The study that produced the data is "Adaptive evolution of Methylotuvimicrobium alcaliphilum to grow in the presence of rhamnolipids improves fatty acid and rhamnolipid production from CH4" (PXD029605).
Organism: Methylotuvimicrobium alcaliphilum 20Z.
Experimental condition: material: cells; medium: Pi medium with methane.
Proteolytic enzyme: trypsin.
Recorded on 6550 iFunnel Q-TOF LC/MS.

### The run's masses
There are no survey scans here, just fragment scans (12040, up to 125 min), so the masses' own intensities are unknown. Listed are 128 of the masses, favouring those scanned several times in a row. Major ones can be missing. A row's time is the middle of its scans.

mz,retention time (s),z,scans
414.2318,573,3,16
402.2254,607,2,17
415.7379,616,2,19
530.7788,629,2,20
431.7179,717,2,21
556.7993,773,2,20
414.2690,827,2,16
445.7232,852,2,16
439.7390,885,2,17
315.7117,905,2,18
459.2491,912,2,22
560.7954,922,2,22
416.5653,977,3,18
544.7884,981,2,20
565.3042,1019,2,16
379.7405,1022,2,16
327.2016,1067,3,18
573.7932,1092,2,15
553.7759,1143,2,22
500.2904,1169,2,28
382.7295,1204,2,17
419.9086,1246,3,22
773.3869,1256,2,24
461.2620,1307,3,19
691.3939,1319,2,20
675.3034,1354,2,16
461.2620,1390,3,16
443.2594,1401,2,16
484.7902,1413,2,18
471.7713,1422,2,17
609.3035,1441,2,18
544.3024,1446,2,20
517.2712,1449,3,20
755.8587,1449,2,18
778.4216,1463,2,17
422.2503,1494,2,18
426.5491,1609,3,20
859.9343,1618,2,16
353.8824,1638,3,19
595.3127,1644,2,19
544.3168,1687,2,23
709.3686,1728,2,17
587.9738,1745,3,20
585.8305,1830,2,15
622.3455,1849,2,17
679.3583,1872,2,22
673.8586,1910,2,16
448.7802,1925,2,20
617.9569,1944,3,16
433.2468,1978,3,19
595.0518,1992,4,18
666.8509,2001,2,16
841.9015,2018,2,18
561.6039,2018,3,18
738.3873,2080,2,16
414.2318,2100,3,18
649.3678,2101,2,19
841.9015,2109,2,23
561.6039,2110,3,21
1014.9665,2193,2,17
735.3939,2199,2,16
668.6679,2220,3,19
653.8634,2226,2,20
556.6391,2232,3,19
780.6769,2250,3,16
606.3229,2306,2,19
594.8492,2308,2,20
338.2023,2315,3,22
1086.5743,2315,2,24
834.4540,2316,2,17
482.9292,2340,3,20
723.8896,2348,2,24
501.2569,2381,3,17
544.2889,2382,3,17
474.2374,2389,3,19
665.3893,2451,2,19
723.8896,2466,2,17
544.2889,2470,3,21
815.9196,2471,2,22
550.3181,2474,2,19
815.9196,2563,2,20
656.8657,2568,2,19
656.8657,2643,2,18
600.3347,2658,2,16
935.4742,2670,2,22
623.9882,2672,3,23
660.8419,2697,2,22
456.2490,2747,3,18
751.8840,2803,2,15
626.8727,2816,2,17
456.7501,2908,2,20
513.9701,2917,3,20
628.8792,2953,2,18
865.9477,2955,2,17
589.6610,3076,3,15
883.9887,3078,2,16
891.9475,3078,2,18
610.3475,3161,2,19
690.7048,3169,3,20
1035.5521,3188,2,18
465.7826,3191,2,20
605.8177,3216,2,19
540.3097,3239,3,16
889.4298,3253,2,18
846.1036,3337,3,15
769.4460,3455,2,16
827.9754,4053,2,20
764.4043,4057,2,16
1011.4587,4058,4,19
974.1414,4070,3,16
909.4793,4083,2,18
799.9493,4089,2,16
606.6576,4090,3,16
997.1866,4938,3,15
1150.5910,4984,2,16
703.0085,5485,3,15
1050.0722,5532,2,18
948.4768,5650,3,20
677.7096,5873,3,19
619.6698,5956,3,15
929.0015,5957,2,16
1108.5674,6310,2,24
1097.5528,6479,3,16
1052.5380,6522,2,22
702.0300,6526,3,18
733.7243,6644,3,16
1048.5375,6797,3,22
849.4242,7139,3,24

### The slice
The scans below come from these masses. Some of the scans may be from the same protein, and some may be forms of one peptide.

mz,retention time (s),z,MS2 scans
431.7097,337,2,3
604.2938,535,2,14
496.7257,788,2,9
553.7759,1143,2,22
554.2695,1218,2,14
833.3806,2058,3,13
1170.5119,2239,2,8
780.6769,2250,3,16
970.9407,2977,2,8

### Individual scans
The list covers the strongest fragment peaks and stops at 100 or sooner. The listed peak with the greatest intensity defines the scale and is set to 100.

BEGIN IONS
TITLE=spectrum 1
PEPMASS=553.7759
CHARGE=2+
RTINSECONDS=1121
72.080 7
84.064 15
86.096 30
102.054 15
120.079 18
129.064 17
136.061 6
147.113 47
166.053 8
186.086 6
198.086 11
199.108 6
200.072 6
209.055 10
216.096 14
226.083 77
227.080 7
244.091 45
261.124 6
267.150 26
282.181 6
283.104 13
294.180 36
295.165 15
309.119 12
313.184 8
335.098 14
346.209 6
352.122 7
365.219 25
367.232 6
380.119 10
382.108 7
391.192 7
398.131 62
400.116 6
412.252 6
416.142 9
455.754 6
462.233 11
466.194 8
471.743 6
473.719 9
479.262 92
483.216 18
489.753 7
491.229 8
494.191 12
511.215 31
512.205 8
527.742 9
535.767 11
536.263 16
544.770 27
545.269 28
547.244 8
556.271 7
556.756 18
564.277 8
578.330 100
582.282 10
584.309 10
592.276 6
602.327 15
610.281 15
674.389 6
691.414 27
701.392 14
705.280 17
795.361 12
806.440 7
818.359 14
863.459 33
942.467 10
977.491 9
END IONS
What each peak is: y1+ = 147.113; y2+ = 294.180; y3+ = 365.219; y4+ = 479.262; y5+ = 578.330; y6+ = 691.414; y6++ = 346.209; y7+ = 806.440; y8+ = 863.459; y9+ = 977.491; b2+ = 244.091; b4+ = 416.142; y4-NH3+ = 462.233; y6-NH3+ = 674.389; b2-H2O+ = 226.083; b3-H2O+ = 283.104; b4-H2O+ = 398.131; b5-H2O+ = 511.215; b5-NH3+ = 512.205; b6-H2O+ = 610.281; b8-H2O+ = 795.361; a1+ = 102.054; a2+ = 216.096; prec-H2O++ = 544.770; prec-NH3++ = 545.269; int(NA) = 186.086; imm V = 72.080; imm L/I = 86.096; imm F = 120.079
Best candidate: ENGDLVNAFK
Reliability: 99%
Source protein: Methanol dehydrogenase, large subunit (mxaF, G4SV13)

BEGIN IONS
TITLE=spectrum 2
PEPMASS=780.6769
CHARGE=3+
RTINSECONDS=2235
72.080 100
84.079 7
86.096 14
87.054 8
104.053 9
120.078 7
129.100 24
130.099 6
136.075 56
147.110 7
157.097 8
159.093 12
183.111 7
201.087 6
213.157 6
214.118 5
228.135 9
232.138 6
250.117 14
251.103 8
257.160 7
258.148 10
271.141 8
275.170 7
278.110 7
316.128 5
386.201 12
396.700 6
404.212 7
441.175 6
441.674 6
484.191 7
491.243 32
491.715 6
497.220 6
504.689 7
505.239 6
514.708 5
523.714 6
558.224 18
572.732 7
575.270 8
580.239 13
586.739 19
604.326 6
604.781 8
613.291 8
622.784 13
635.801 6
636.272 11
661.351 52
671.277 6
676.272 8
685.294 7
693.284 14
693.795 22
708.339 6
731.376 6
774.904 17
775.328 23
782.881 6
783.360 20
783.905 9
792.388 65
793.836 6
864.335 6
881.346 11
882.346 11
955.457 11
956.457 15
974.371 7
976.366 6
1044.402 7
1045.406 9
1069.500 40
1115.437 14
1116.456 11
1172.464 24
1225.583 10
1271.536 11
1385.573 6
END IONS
What each peak is: y1+ = 147.110; y2+ = 275.170; y3+ = 404.212; y4+ = 491.243; y5+ = 604.326; y6+ = 661.351; y7+ = 792.388; y7++ = 396.700; y8+ = 955.457; y9+ = 1069.500; y11+ = 1225.583; y11++ = 613.291; b5+ = 580.239; b7+ = 881.346; b7++ = 441.175; b8+ = 1044.402; b9+ = 1115.437; b9++ = 558.224; b10+ = 1172.464; b10++ = 586.739; b11+ = 1271.536; b11++ = 636.272; b12+ = 1385.573; b12++ = 693.284; y1-H2O+ = 129.100; y2-H2O+ = 257.160; y2-NH3+ = 258.148; y3-H2O+ = 386.201; y11-NH3++ = 604.781; int(GV) = 157.097; int(VN) = 214.118; int(AGV) = 228.135; int(GVN) = 271.141; int(EW) = 316.128; imm V = 72.080; imm K-NH3 = 84.079; imm L/I = 86.096; imm N = 87.054; imm M = 104.053; imm Y = 136.075; imm W = 159.093; b7++ M+1 = 441.674; b7+ M+1 = 882.346; b8+ M+1 = 1045.406
Best candidate: TPHDEWDYAGVNYMGLSEQK
Reliability: 99%
Source protein: Methanol dehydrogenase, large subunit (mxaF, G4SV13)

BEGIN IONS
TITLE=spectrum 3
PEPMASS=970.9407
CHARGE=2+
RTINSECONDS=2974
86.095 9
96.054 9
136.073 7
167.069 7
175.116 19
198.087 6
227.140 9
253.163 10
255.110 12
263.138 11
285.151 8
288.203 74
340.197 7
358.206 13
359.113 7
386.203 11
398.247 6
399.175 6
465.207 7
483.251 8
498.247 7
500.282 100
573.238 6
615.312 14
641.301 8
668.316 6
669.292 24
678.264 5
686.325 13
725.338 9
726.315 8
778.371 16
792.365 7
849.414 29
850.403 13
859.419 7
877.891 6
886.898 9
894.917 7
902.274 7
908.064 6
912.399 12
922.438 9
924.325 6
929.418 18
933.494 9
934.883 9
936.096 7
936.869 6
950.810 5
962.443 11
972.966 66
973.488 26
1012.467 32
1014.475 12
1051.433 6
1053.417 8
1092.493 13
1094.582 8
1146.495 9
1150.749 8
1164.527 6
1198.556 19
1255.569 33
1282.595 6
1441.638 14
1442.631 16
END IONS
What each peak is: y1+ = 175.116; y2+ = 288.203; y4+ = 500.282; y5+ = 615.312; y6+ = 778.371; y7+ = 849.414; y8+ = 1012.467; y9+ = 1198.556; y10+ = 1255.569; b4+ = 285.151; b5+ = 386.203; b7+ = 686.325; b9+ = 929.418; b10+ = 1092.493; b13+ = 1441.638; y4-NH3+ = 483.251; b7-H2O+ = 668.316; b7-NH3+ = 669.292; b8-H2O+ = 725.338; b8-NH3+ = 726.315; b9-NH3+ = 912.399; b11-NH3+ = 1146.495; a5+ = 358.206; prec-NH3++ = 962.443; imm L/I = 86.095; imm Y = 136.073; b13+ M+1 = 1442.631
Best candidate: IGGGTNWGWYAYDPDLR
Reliability: 99%
Source protein: Methanol dehydrogenase, large subunit (mxaF, G4SV13)

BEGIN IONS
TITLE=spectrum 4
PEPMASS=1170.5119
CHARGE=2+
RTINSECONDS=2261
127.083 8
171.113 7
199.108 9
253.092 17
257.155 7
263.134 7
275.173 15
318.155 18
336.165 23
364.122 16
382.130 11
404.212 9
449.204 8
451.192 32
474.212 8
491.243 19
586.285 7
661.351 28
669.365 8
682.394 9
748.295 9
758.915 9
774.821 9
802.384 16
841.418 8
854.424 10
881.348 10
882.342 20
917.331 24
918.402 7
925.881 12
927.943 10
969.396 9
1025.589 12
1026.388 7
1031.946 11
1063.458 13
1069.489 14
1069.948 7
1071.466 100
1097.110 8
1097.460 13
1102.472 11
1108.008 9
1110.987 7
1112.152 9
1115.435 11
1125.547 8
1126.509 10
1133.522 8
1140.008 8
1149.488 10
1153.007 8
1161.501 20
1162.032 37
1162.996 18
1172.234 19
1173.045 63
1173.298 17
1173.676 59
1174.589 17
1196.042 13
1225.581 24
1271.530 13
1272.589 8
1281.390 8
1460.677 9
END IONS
Same neutral mass as scan 2, in a different charge state and at about the same time. Recurring here: scan 2's b9+, b11+, y2+, y3+, y4+, y6+, y9+ and y11+.
What each peak is: y2+ = 275.173; y3+ = 404.212; y4+ = 491.243; y6+ = 661.351; y9+ = 1069.489; y11+ = 1225.581; y18++ = 1071.466; b2+ = 199.108; b3+ = 336.165; b4+ = 451.192; b7+ = 881.348; b9+ = 1115.435; b11+ = 1271.530; b13++ = 774.821; b19++ = 1097.460; y4-NH3+ = 474.212; y19-H2O++ = 1110.987; b3-H2O+ = 318.155; b6-H2O+ = 748.295; b8-H2O+ = 1026.388; a2+ = 171.113; prec-H2O++ = 1161.501
Best candidate: TPHDEWDYAGVNYMGLSEQK
Reliability: 99%
Source protein: Methanol dehydrogenase, large subunit (mxaF, G4SV13)

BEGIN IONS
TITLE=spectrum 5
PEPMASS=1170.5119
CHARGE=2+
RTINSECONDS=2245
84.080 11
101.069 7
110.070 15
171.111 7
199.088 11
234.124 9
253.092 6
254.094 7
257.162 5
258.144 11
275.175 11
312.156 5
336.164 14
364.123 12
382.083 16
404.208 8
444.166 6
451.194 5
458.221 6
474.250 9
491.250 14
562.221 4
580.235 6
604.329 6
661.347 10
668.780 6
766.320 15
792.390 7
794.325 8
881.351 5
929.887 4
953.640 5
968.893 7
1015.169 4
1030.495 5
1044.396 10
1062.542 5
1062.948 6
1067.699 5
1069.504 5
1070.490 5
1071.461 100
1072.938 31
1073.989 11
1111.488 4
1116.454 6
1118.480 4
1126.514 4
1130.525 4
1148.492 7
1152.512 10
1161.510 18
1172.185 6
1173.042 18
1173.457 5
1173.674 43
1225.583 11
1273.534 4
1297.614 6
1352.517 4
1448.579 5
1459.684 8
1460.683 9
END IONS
Same precursor as scan 4 and at about the same time. The peaks in common include that scan's b7+, y2+, y3+, y4+, y6+, y9+, y11+ and y18++.
What each peak is: y2+ = 275.175; y3+ = 404.208; y4+ = 491.250; y5+ = 604.329; y6+ = 661.347; y7+ = 792.390; y9+ = 1069.504; y11+ = 1225.583; y13+ = 1459.684; y18++ = 1071.461; b3+ = 336.164; b4+ = 451.194; b5+ = 580.235; b6+ = 766.320; b7+ = 881.351; b8+ = 1044.396; b17++ = 968.893; y2-H2O+ = 257.162; y2-NH3+ = 258.144; y18-NH3++ = 1062.948; y19-NH3++ = 1111.488; b5-H2O+ = 562.221; a2+ = 171.111; prec-H2O++ = 1161.510; int(HD) = 253.092; int(LSEQ) = 458.221; imm K-NH3 = 84.080; imm Q = 101.069; imm H = 110.070; y13+ M+1 = 1460.683
Best candidate: TPHDEWDYAGVNYMGLSEQK
Reliability: 99%
Source protein: Methanol dehydrogenase, large subunit (mxaF, G4SV13)

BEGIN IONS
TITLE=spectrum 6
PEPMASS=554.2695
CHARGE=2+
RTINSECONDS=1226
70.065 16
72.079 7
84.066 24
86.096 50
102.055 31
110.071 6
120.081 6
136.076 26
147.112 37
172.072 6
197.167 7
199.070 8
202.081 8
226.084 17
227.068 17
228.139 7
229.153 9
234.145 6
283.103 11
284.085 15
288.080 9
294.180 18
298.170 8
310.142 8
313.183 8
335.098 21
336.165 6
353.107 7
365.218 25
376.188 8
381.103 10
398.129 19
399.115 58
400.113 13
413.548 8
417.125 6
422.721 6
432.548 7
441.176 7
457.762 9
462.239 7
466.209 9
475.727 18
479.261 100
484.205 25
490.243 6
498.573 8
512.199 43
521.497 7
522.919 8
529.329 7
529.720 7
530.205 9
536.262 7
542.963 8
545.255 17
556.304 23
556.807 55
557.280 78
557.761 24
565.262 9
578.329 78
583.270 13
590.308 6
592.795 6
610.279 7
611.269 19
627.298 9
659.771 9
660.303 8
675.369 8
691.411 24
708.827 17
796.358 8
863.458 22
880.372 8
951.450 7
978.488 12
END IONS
Relative to scan 1, the neutral mass is about 0.99 Da heavier. Shared peaks include that scan's y1+, y2+, y3+, y4+, y5+, y6+ and y8+. Moved by the same mass: scan 1's b4+ to 417.125, y9+ to 978.488.
What each peak is: y1+ = 147.112; y2+ = 294.180; y3+ = 365.218; y4+ = 479.261; y5+ = 578.329; y6+ = 691.411; y8+ = 863.458; y9+ = 978.488; b4+ = 417.125; b5+ = 530.205; y4-NH3+ = 462.239; b2-H2O+ = 227.068; b3-H2O+ = 284.085; b4-H2O+ = 399.115; b5-H2O+ = 512.199; b6-H2O+ = 611.269; a1+ = 102.055; int(N[Deamidated]GD) = 288.080; imm V = 72.079; imm L/I = 86.096; imm F = 120.081
Best candidate: EN[Deamidated]GDLVNAFK
Reliability: 99%
Source protein: Methanol dehydrogenase, large subunit (mxaF, G4SV13)

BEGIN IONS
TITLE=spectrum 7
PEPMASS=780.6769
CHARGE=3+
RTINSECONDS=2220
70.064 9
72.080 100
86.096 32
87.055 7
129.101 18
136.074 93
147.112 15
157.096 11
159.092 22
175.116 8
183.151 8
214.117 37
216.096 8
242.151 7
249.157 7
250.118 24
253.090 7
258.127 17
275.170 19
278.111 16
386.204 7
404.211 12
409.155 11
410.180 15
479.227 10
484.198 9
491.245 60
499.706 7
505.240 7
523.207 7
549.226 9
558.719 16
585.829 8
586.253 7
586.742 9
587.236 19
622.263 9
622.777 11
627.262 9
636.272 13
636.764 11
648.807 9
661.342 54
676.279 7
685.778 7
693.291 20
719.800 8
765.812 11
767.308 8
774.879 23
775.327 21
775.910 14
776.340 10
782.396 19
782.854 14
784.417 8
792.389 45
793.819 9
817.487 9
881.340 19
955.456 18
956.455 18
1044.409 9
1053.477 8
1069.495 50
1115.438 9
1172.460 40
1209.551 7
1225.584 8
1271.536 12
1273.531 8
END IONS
Same precursor as scan 2 and at about the same time. Recurring here: that scan's y2+, y3+, y4+, y6+, y7+, y8+, y9+ and y11+.
What each peak is: y1+ = 147.112; y2+ = 275.170; y3+ = 404.211; y4+ = 491.245; y6+ = 661.342; y7+ = 792.389; y8+ = 955.456; y9+ = 1069.495; y11+ = 1225.584; y12++ = 648.807; b7+ = 881.340; b8+ = 1044.409; b9+ = 1115.438; b10+ = 1172.460; b10++ = 586.742; b11+ = 1271.536; b11++ = 636.272; b12++ = 693.291; y1-H2O+ = 129.101; y3-H2O+ = 386.204; b9-H2O++ = 549.226; b11-H2O++ = 627.262; b13-H2O++ = 765.812; int(GV) = 157.096; int(VN) = 214.117; int(NY-CO) = 250.118; int(HD) = 253.090; int(NY) = 278.111; int(NYM) = 409.155; imm P = 70.064; imm V = 72.080; imm L/I = 86.096; imm N = 87.055; imm Y = 136.074; imm W = 159.092; y8+ M+1 = 956.455
Best candidate: TPHDEWDYAGVNYMGLSEQK
Reliability: 99%
Source protein: Methanol dehydrogenase, large subunit (mxaF, G4SV13)

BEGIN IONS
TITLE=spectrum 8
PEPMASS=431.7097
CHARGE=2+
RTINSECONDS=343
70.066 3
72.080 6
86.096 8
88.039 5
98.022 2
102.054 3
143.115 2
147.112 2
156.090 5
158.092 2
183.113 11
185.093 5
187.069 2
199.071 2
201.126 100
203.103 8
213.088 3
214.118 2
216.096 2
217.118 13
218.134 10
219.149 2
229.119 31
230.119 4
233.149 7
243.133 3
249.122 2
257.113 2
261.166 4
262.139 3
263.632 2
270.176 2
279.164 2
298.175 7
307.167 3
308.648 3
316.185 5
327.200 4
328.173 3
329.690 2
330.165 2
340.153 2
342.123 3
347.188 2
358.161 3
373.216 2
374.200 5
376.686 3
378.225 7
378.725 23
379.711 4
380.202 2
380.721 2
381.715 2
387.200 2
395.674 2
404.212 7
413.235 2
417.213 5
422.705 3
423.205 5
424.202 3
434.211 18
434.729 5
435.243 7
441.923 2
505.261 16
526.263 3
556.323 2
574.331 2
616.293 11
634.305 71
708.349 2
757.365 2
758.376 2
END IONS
What each peak is: y1+ = 147.112; y3+ = 347.188; y4+ = 404.212; y5+ = 505.261; y6+ = 634.305; y7++ = 374.200; b2+ = 229.119; b3+ = 358.161; y6-H2O+ = 616.293; y6-H2O++ = 308.648; b3-H2O+ = 340.153; a1+ = 88.039; a2+ = 201.126; a3+ = 330.165; prec-H2O++ = 422.705; prec-NH3++ = 423.205; int(GE) = 187.069; int(IE) = 243.133; imm L/I = 86.096; imm E = 102.054
Best candidate: DIETGEAK
Reliability: 99%
Source protein: Methanol dehydrogenase, large subunit (mxaF, G4SV13)

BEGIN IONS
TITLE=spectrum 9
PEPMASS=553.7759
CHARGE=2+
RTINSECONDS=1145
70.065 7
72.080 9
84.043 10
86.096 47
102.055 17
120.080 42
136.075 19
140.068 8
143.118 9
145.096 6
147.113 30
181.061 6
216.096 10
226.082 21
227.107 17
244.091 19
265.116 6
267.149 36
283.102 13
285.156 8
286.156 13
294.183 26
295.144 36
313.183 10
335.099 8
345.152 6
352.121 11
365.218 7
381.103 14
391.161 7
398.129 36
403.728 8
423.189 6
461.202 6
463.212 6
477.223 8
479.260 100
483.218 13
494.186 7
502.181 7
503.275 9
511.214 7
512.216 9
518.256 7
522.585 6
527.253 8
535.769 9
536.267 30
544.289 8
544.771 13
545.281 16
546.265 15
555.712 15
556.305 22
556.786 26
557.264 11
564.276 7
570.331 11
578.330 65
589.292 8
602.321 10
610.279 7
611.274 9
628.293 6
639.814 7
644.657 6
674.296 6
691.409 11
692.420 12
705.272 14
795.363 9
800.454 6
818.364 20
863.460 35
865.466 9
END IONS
The same precursor as scan 1 and at about the same time. The peaks in common include scan 1's b2+, y1+, y2+, y3+, y4+, y5+, y6+ and y8+.
What each peak is: y1+ = 147.113; y2+ = 294.183; y3+ = 365.218; y4+ = 479.260; y5+ = 578.330; y6+ = 691.409; y7++ = 403.728; y8+ = 863.460; b2+ = 244.091; b6+ = 628.293; b2-H2O+ = 226.082; b3-H2O+ = 283.102; b4-H2O+ = 398.129; b5-H2O+ = 511.214; b6-H2O+ = 610.279; b6-NH3+ = 611.274; b8-H2O+ = 795.363; a1+ = 102.055; a2+ = 216.096; prec-H2O++ = 544.771; int(VNA) = 285.156; imm V = 72.080; imm E-H2O = 84.043; imm L/I = 86.096; imm F = 120.080
Best candidate: ENGDLVNAFK
Reliability: 99%
Source protein: Methanol dehydrogenase, large subunit (mxaF, G4SV13)

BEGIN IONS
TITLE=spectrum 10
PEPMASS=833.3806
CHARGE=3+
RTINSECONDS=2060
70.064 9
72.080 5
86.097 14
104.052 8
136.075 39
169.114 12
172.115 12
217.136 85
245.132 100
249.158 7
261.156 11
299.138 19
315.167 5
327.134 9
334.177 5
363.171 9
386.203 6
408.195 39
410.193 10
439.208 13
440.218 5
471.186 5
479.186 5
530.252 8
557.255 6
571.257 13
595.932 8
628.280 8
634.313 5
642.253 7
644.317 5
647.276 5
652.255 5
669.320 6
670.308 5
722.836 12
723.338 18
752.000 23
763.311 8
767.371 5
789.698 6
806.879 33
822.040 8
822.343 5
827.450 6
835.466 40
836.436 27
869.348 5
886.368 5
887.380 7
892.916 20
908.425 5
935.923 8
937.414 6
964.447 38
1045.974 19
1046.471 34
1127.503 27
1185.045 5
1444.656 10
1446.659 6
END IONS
What each peak is: y2+ = 261.156; y5+ = 530.252; y12+ = 1444.656; y12++ = 722.836; y14++ = 806.879; y17++ = 935.923; y18++ = 964.447; y19++ = 1045.974; y20++ = 1127.503; y20+++ = 752.000; y21+++ = 789.698; b2+ = 245.132; b3+ = 408.195; b4+ = 571.257; b5+ = 628.280; b8+ = 886.368; y6-NH3+ = 669.320; b8-NH3+ = 869.348; a2+ = 217.136; int(YY-CO) = 299.138; int(YY) = 327.134; int(LYY) = 440.218; int(YYGS) = 471.186; imm P = 70.064; imm L/I = 86.097; imm M = 104.052; imm Y = 136.075; y12++ M+1 = 723.338; y19++ M+1 = 1046.471
Best candidate: MLYYGSGNPAPWNETMRPGDNK
Reliability: 90%
Source protein: Methanol dehydrogenase, large subunit (mxaF, G4SV13)

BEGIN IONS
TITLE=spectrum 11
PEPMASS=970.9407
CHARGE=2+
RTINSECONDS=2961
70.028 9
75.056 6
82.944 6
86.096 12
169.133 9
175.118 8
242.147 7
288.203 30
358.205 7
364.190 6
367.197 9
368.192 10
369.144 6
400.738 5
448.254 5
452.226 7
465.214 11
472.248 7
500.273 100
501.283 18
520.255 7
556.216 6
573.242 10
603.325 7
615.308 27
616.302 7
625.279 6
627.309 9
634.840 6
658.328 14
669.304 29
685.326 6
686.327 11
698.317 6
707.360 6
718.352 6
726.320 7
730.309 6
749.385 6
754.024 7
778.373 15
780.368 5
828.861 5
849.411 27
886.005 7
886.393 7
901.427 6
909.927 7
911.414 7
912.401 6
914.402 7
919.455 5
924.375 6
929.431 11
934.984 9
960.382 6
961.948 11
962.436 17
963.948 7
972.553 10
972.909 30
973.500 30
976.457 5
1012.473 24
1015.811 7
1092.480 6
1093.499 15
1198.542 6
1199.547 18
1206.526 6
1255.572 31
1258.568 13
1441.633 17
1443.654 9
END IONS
Same precursor as scan 3 and at about the same time. The peaks in common include scan 3's y2+, y4+, y5+, y6+, y7+, y8+, y9+ and y10+.
What each peak is: y1+ = 175.118; y2+ = 288.203; y4+ = 500.273; y5+ = 615.308; y6+ = 778.373; y7+ = 849.411; y8+ = 1012.473; y9+ = 1198.542; y10+ = 1255.572; y13++ = 828.861; y16++ = 914.402; b7+ = 686.327; b9+ = 929.431; b10+ = 1092.480; b13+ = 1441.633; b5-H2O+ = 368.192; b7-NH3+ = 669.304; b8-NH3+ = 726.320; b9-H2O+ = 911.414; b9-NH3+ = 912.401; a7+ = 658.328; a9+ = 901.427; prec-H2O++ = 961.948; prec-NH3++ = 962.436; imm L/I = 86.096
Best candidate: IGGGTNWGWYAYDPDLR
Reliability: 99%
Source protein: Methanol dehydrogenase, large subunit (mxaF, G4SV13)

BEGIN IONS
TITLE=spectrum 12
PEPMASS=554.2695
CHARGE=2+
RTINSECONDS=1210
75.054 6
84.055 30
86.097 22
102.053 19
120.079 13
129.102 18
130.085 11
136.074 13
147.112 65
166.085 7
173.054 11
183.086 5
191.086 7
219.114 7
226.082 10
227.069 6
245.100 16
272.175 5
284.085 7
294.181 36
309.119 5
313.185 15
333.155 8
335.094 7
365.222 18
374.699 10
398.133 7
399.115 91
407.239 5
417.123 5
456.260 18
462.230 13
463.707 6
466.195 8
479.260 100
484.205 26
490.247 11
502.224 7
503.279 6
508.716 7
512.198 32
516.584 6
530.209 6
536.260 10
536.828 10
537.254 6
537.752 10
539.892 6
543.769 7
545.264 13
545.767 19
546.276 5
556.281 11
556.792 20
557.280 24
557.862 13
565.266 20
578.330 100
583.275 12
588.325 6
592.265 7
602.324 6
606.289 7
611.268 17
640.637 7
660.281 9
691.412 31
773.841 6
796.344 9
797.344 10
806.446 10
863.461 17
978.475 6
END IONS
Same precursor as scan 6 and at about the same time. Recurring here: that scan's b5+, y1+, y2+, y3+, y4+, y5+, y6+ and y8+.
What each peak is: y1+ = 147.112; y2+ = 294.181; y3+ = 365.222; y4+ = 479.260; y5+ = 578.330; y6+ = 691.412; y7+ = 806.446; y8+ = 863.461; b4+ = 417.123; b5+ = 530.209; y1-H2O+ = 129.102; y1-NH3+ = 130.085; y4-NH3+ = 462.230; b2-H2O+ = 227.069; b3-H2O+ = 284.085; b4-H2O+ = 399.115; b5-H2O+ = 512.198; b6-H2O+ = 611.268; b8-H2O+ = 796.344; a1+ = 102.053; prec-H2O++ = 545.264; int(N[Deamidated]G) = 173.054; int(AF) = 219.114; int(NAF) = 333.155; imm L/I = 86.097; imm F = 120.079
Best candidate: EN[Deamidated]GDLVNAFK
Reliability: 98%
Source protein: Methanol dehydrogenase, large subunit (mxaF, G4SV13)

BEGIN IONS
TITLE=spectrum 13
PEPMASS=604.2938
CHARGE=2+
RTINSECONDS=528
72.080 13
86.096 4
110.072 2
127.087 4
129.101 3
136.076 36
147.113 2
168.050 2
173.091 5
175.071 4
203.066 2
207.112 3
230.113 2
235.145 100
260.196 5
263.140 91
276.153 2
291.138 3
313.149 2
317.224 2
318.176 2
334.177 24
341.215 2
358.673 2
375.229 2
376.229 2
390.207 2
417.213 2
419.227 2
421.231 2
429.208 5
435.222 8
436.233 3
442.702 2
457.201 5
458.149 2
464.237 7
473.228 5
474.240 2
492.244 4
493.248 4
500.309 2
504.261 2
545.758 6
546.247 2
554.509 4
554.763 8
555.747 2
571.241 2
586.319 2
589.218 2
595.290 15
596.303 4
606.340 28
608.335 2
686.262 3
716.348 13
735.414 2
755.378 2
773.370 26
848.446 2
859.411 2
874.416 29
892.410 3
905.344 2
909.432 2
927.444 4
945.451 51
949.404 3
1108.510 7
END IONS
What each peak is: y1+ = 147.113; y2+ = 260.196; y3+ = 375.229; y4+ = 504.261; y6+ = 716.348; y6++ = 358.673; y7+ = 773.370; y8+ = 874.416; y9+ = 945.451; y9++ = 473.228; y10+ = 1108.510; y10++ = 554.763; b2+ = 263.140; b3+ = 334.177; b4+ = 435.222; b5+ = 492.244; y1-H2O+ = 129.101; y9-H2O+ = 927.444; y10-H2O++ = 545.758; y10-NH3++ = 546.247; b4-H2O+ = 417.213; b5-H2O+ = 474.240; a2+ = 235.145; prec-H2O++ = 595.290; int(AT) = 173.091; int(ATG) = 230.113; imm V = 72.080; imm L/I = 86.096; imm Y = 136.076
Best candidate: VYATGPDEDIK
Reliability: 99%
Source protein: Methanol dehydrogenase, large subunit (mxaF, G4SV13)

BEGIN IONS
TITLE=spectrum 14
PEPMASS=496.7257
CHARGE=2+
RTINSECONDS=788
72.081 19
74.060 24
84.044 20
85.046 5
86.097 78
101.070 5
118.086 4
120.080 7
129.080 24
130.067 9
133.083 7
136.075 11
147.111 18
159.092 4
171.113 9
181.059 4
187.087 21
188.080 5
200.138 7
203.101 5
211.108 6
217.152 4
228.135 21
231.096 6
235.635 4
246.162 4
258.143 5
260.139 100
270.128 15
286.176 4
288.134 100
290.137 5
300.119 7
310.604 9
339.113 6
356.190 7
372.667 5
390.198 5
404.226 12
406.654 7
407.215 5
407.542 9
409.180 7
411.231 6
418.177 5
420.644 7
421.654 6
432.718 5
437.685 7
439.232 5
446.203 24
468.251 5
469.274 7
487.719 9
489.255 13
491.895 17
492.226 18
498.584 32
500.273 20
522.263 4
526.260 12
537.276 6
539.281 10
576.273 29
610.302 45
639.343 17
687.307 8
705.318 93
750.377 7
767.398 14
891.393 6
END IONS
What each peak is: y1+ = 147.111; y3+ = 404.226; y5+ = 576.273; y6+ = 705.318; y7+ = 891.393; y7++ = 446.203; b2+ = 288.134; y6-H2O+ = 687.307; y7-NH3++ = 437.685; b2-H2O+ = 270.128; a1+ = 74.060; a2+ = 260.139; prec-H2O++ = 487.719; imm E-H2O = 84.044; imm W = 159.092
Best candidate: TWEGDAWK
Reliability: 99%
Source protein: Methanol dehydrogenase, large subunit (mxaF, G4SV13)

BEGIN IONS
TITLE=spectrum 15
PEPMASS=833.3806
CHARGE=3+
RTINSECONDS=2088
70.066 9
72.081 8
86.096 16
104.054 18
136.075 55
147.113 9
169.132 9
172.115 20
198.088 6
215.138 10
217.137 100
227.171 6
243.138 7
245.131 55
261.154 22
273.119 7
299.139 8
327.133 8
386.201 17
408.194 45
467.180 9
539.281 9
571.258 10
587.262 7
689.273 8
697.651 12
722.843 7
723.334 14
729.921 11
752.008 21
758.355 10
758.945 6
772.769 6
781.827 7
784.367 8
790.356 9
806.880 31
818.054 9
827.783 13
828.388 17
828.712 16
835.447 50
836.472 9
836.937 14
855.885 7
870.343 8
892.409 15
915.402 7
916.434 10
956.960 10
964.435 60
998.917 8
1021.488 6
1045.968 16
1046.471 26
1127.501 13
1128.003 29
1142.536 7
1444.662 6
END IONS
The same precursor as scan 10 and at about the same time. The peaks in common include scan 10's b4+, y2+, y12+, y12++, y14++, y18++, y19++ and y20++.
What each peak is: y1+ = 147.113; y2+ = 261.154; y12+ = 1444.662; y12++ = 722.843; y13++ = 758.355; y14++ = 806.880; y16++ = 892.409; y18++ = 964.435; y19++ = 1045.968; y19+++ = 697.651; y20++ = 1127.501; b2+ = 245.131; b3+ = 408.194; b4+ = 571.258; a2+ = 217.137; int(YY-CO) = 299.139; int(YY) = 327.133; imm P = 70.066; imm L/I = 86.096; imm M = 104.054; imm Y = 136.075; y19++ M+1 = 1046.471; y20++ M+1 = 1128.003
Best candidate: MLYYGSGNPAPWNETMRPGDNK
Reliability: 90%
Source protein: Methanol dehydrogenase, large subunit (mxaF, G4SV13)

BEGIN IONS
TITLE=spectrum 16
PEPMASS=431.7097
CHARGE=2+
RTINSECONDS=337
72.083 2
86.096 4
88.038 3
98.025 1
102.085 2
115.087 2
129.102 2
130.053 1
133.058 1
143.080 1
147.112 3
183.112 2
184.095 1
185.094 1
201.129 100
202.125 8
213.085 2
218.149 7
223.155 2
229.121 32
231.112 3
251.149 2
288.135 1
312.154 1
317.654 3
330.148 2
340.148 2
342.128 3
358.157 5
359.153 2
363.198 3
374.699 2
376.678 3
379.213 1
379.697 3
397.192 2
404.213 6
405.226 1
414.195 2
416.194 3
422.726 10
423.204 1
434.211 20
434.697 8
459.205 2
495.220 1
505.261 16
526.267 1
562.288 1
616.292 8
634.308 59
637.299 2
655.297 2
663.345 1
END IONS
The same precursor as scan 8 and at about the same time. Recurring here: that scan's b2+, b3+, y1+, y4+, y5+ and y6+.
What each peak is: y1+ = 147.112; y2+ = 218.149; y4+ = 404.213; y5+ = 505.261; y6+ = 634.308; y6++ = 317.654; b2+ = 229.121; b3+ = 358.157; b4+ = 459.205; y1-H2O+ = 129.102; y6-H2O+ = 616.292; b3-H2O+ = 340.148; a1+ = 88.038; prec-NH3++ = 423.204; int(TGEA) = 359.153; imm L/I = 86.096
Best candidate: DIETGEAK
Reliability: 99%
Source protein: Methanol dehydrogenase, large subunit (mxaF, G4SV13)

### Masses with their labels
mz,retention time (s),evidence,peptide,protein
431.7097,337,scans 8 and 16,DIETGEAK,mxaF
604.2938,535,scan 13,VYATGPDEDIK,mxaF
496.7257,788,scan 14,TWEGDAWK,mxaF
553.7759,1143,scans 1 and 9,ENGDLVNAFK,mxaF
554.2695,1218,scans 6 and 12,EN[Deamidated]GDLVNAFK,mxaF
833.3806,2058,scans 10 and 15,MLYYGSGNPAPWNETMRPGDNK,mxaF
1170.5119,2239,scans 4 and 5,TPHDEWDYAGVNYMGLSEQK,mxaF
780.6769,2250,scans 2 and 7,TPHDEWDYAGVNYMGLSEQK,mxaF
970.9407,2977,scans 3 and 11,IGGGTNWGWYAYDPDLR,mxaF

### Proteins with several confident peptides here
- Scans 1, 2, 3, 4, 5, 6, 7, 8, 9, 10, 11, 12, 13, 14, 15 and 16: 7 peptides of Methanol dehydrogenase, large subunit (mxaF, G4SV13). These scans cover residues 227-237, 258-304, 313-320, 326-345 and 369-378 of its 602 residues.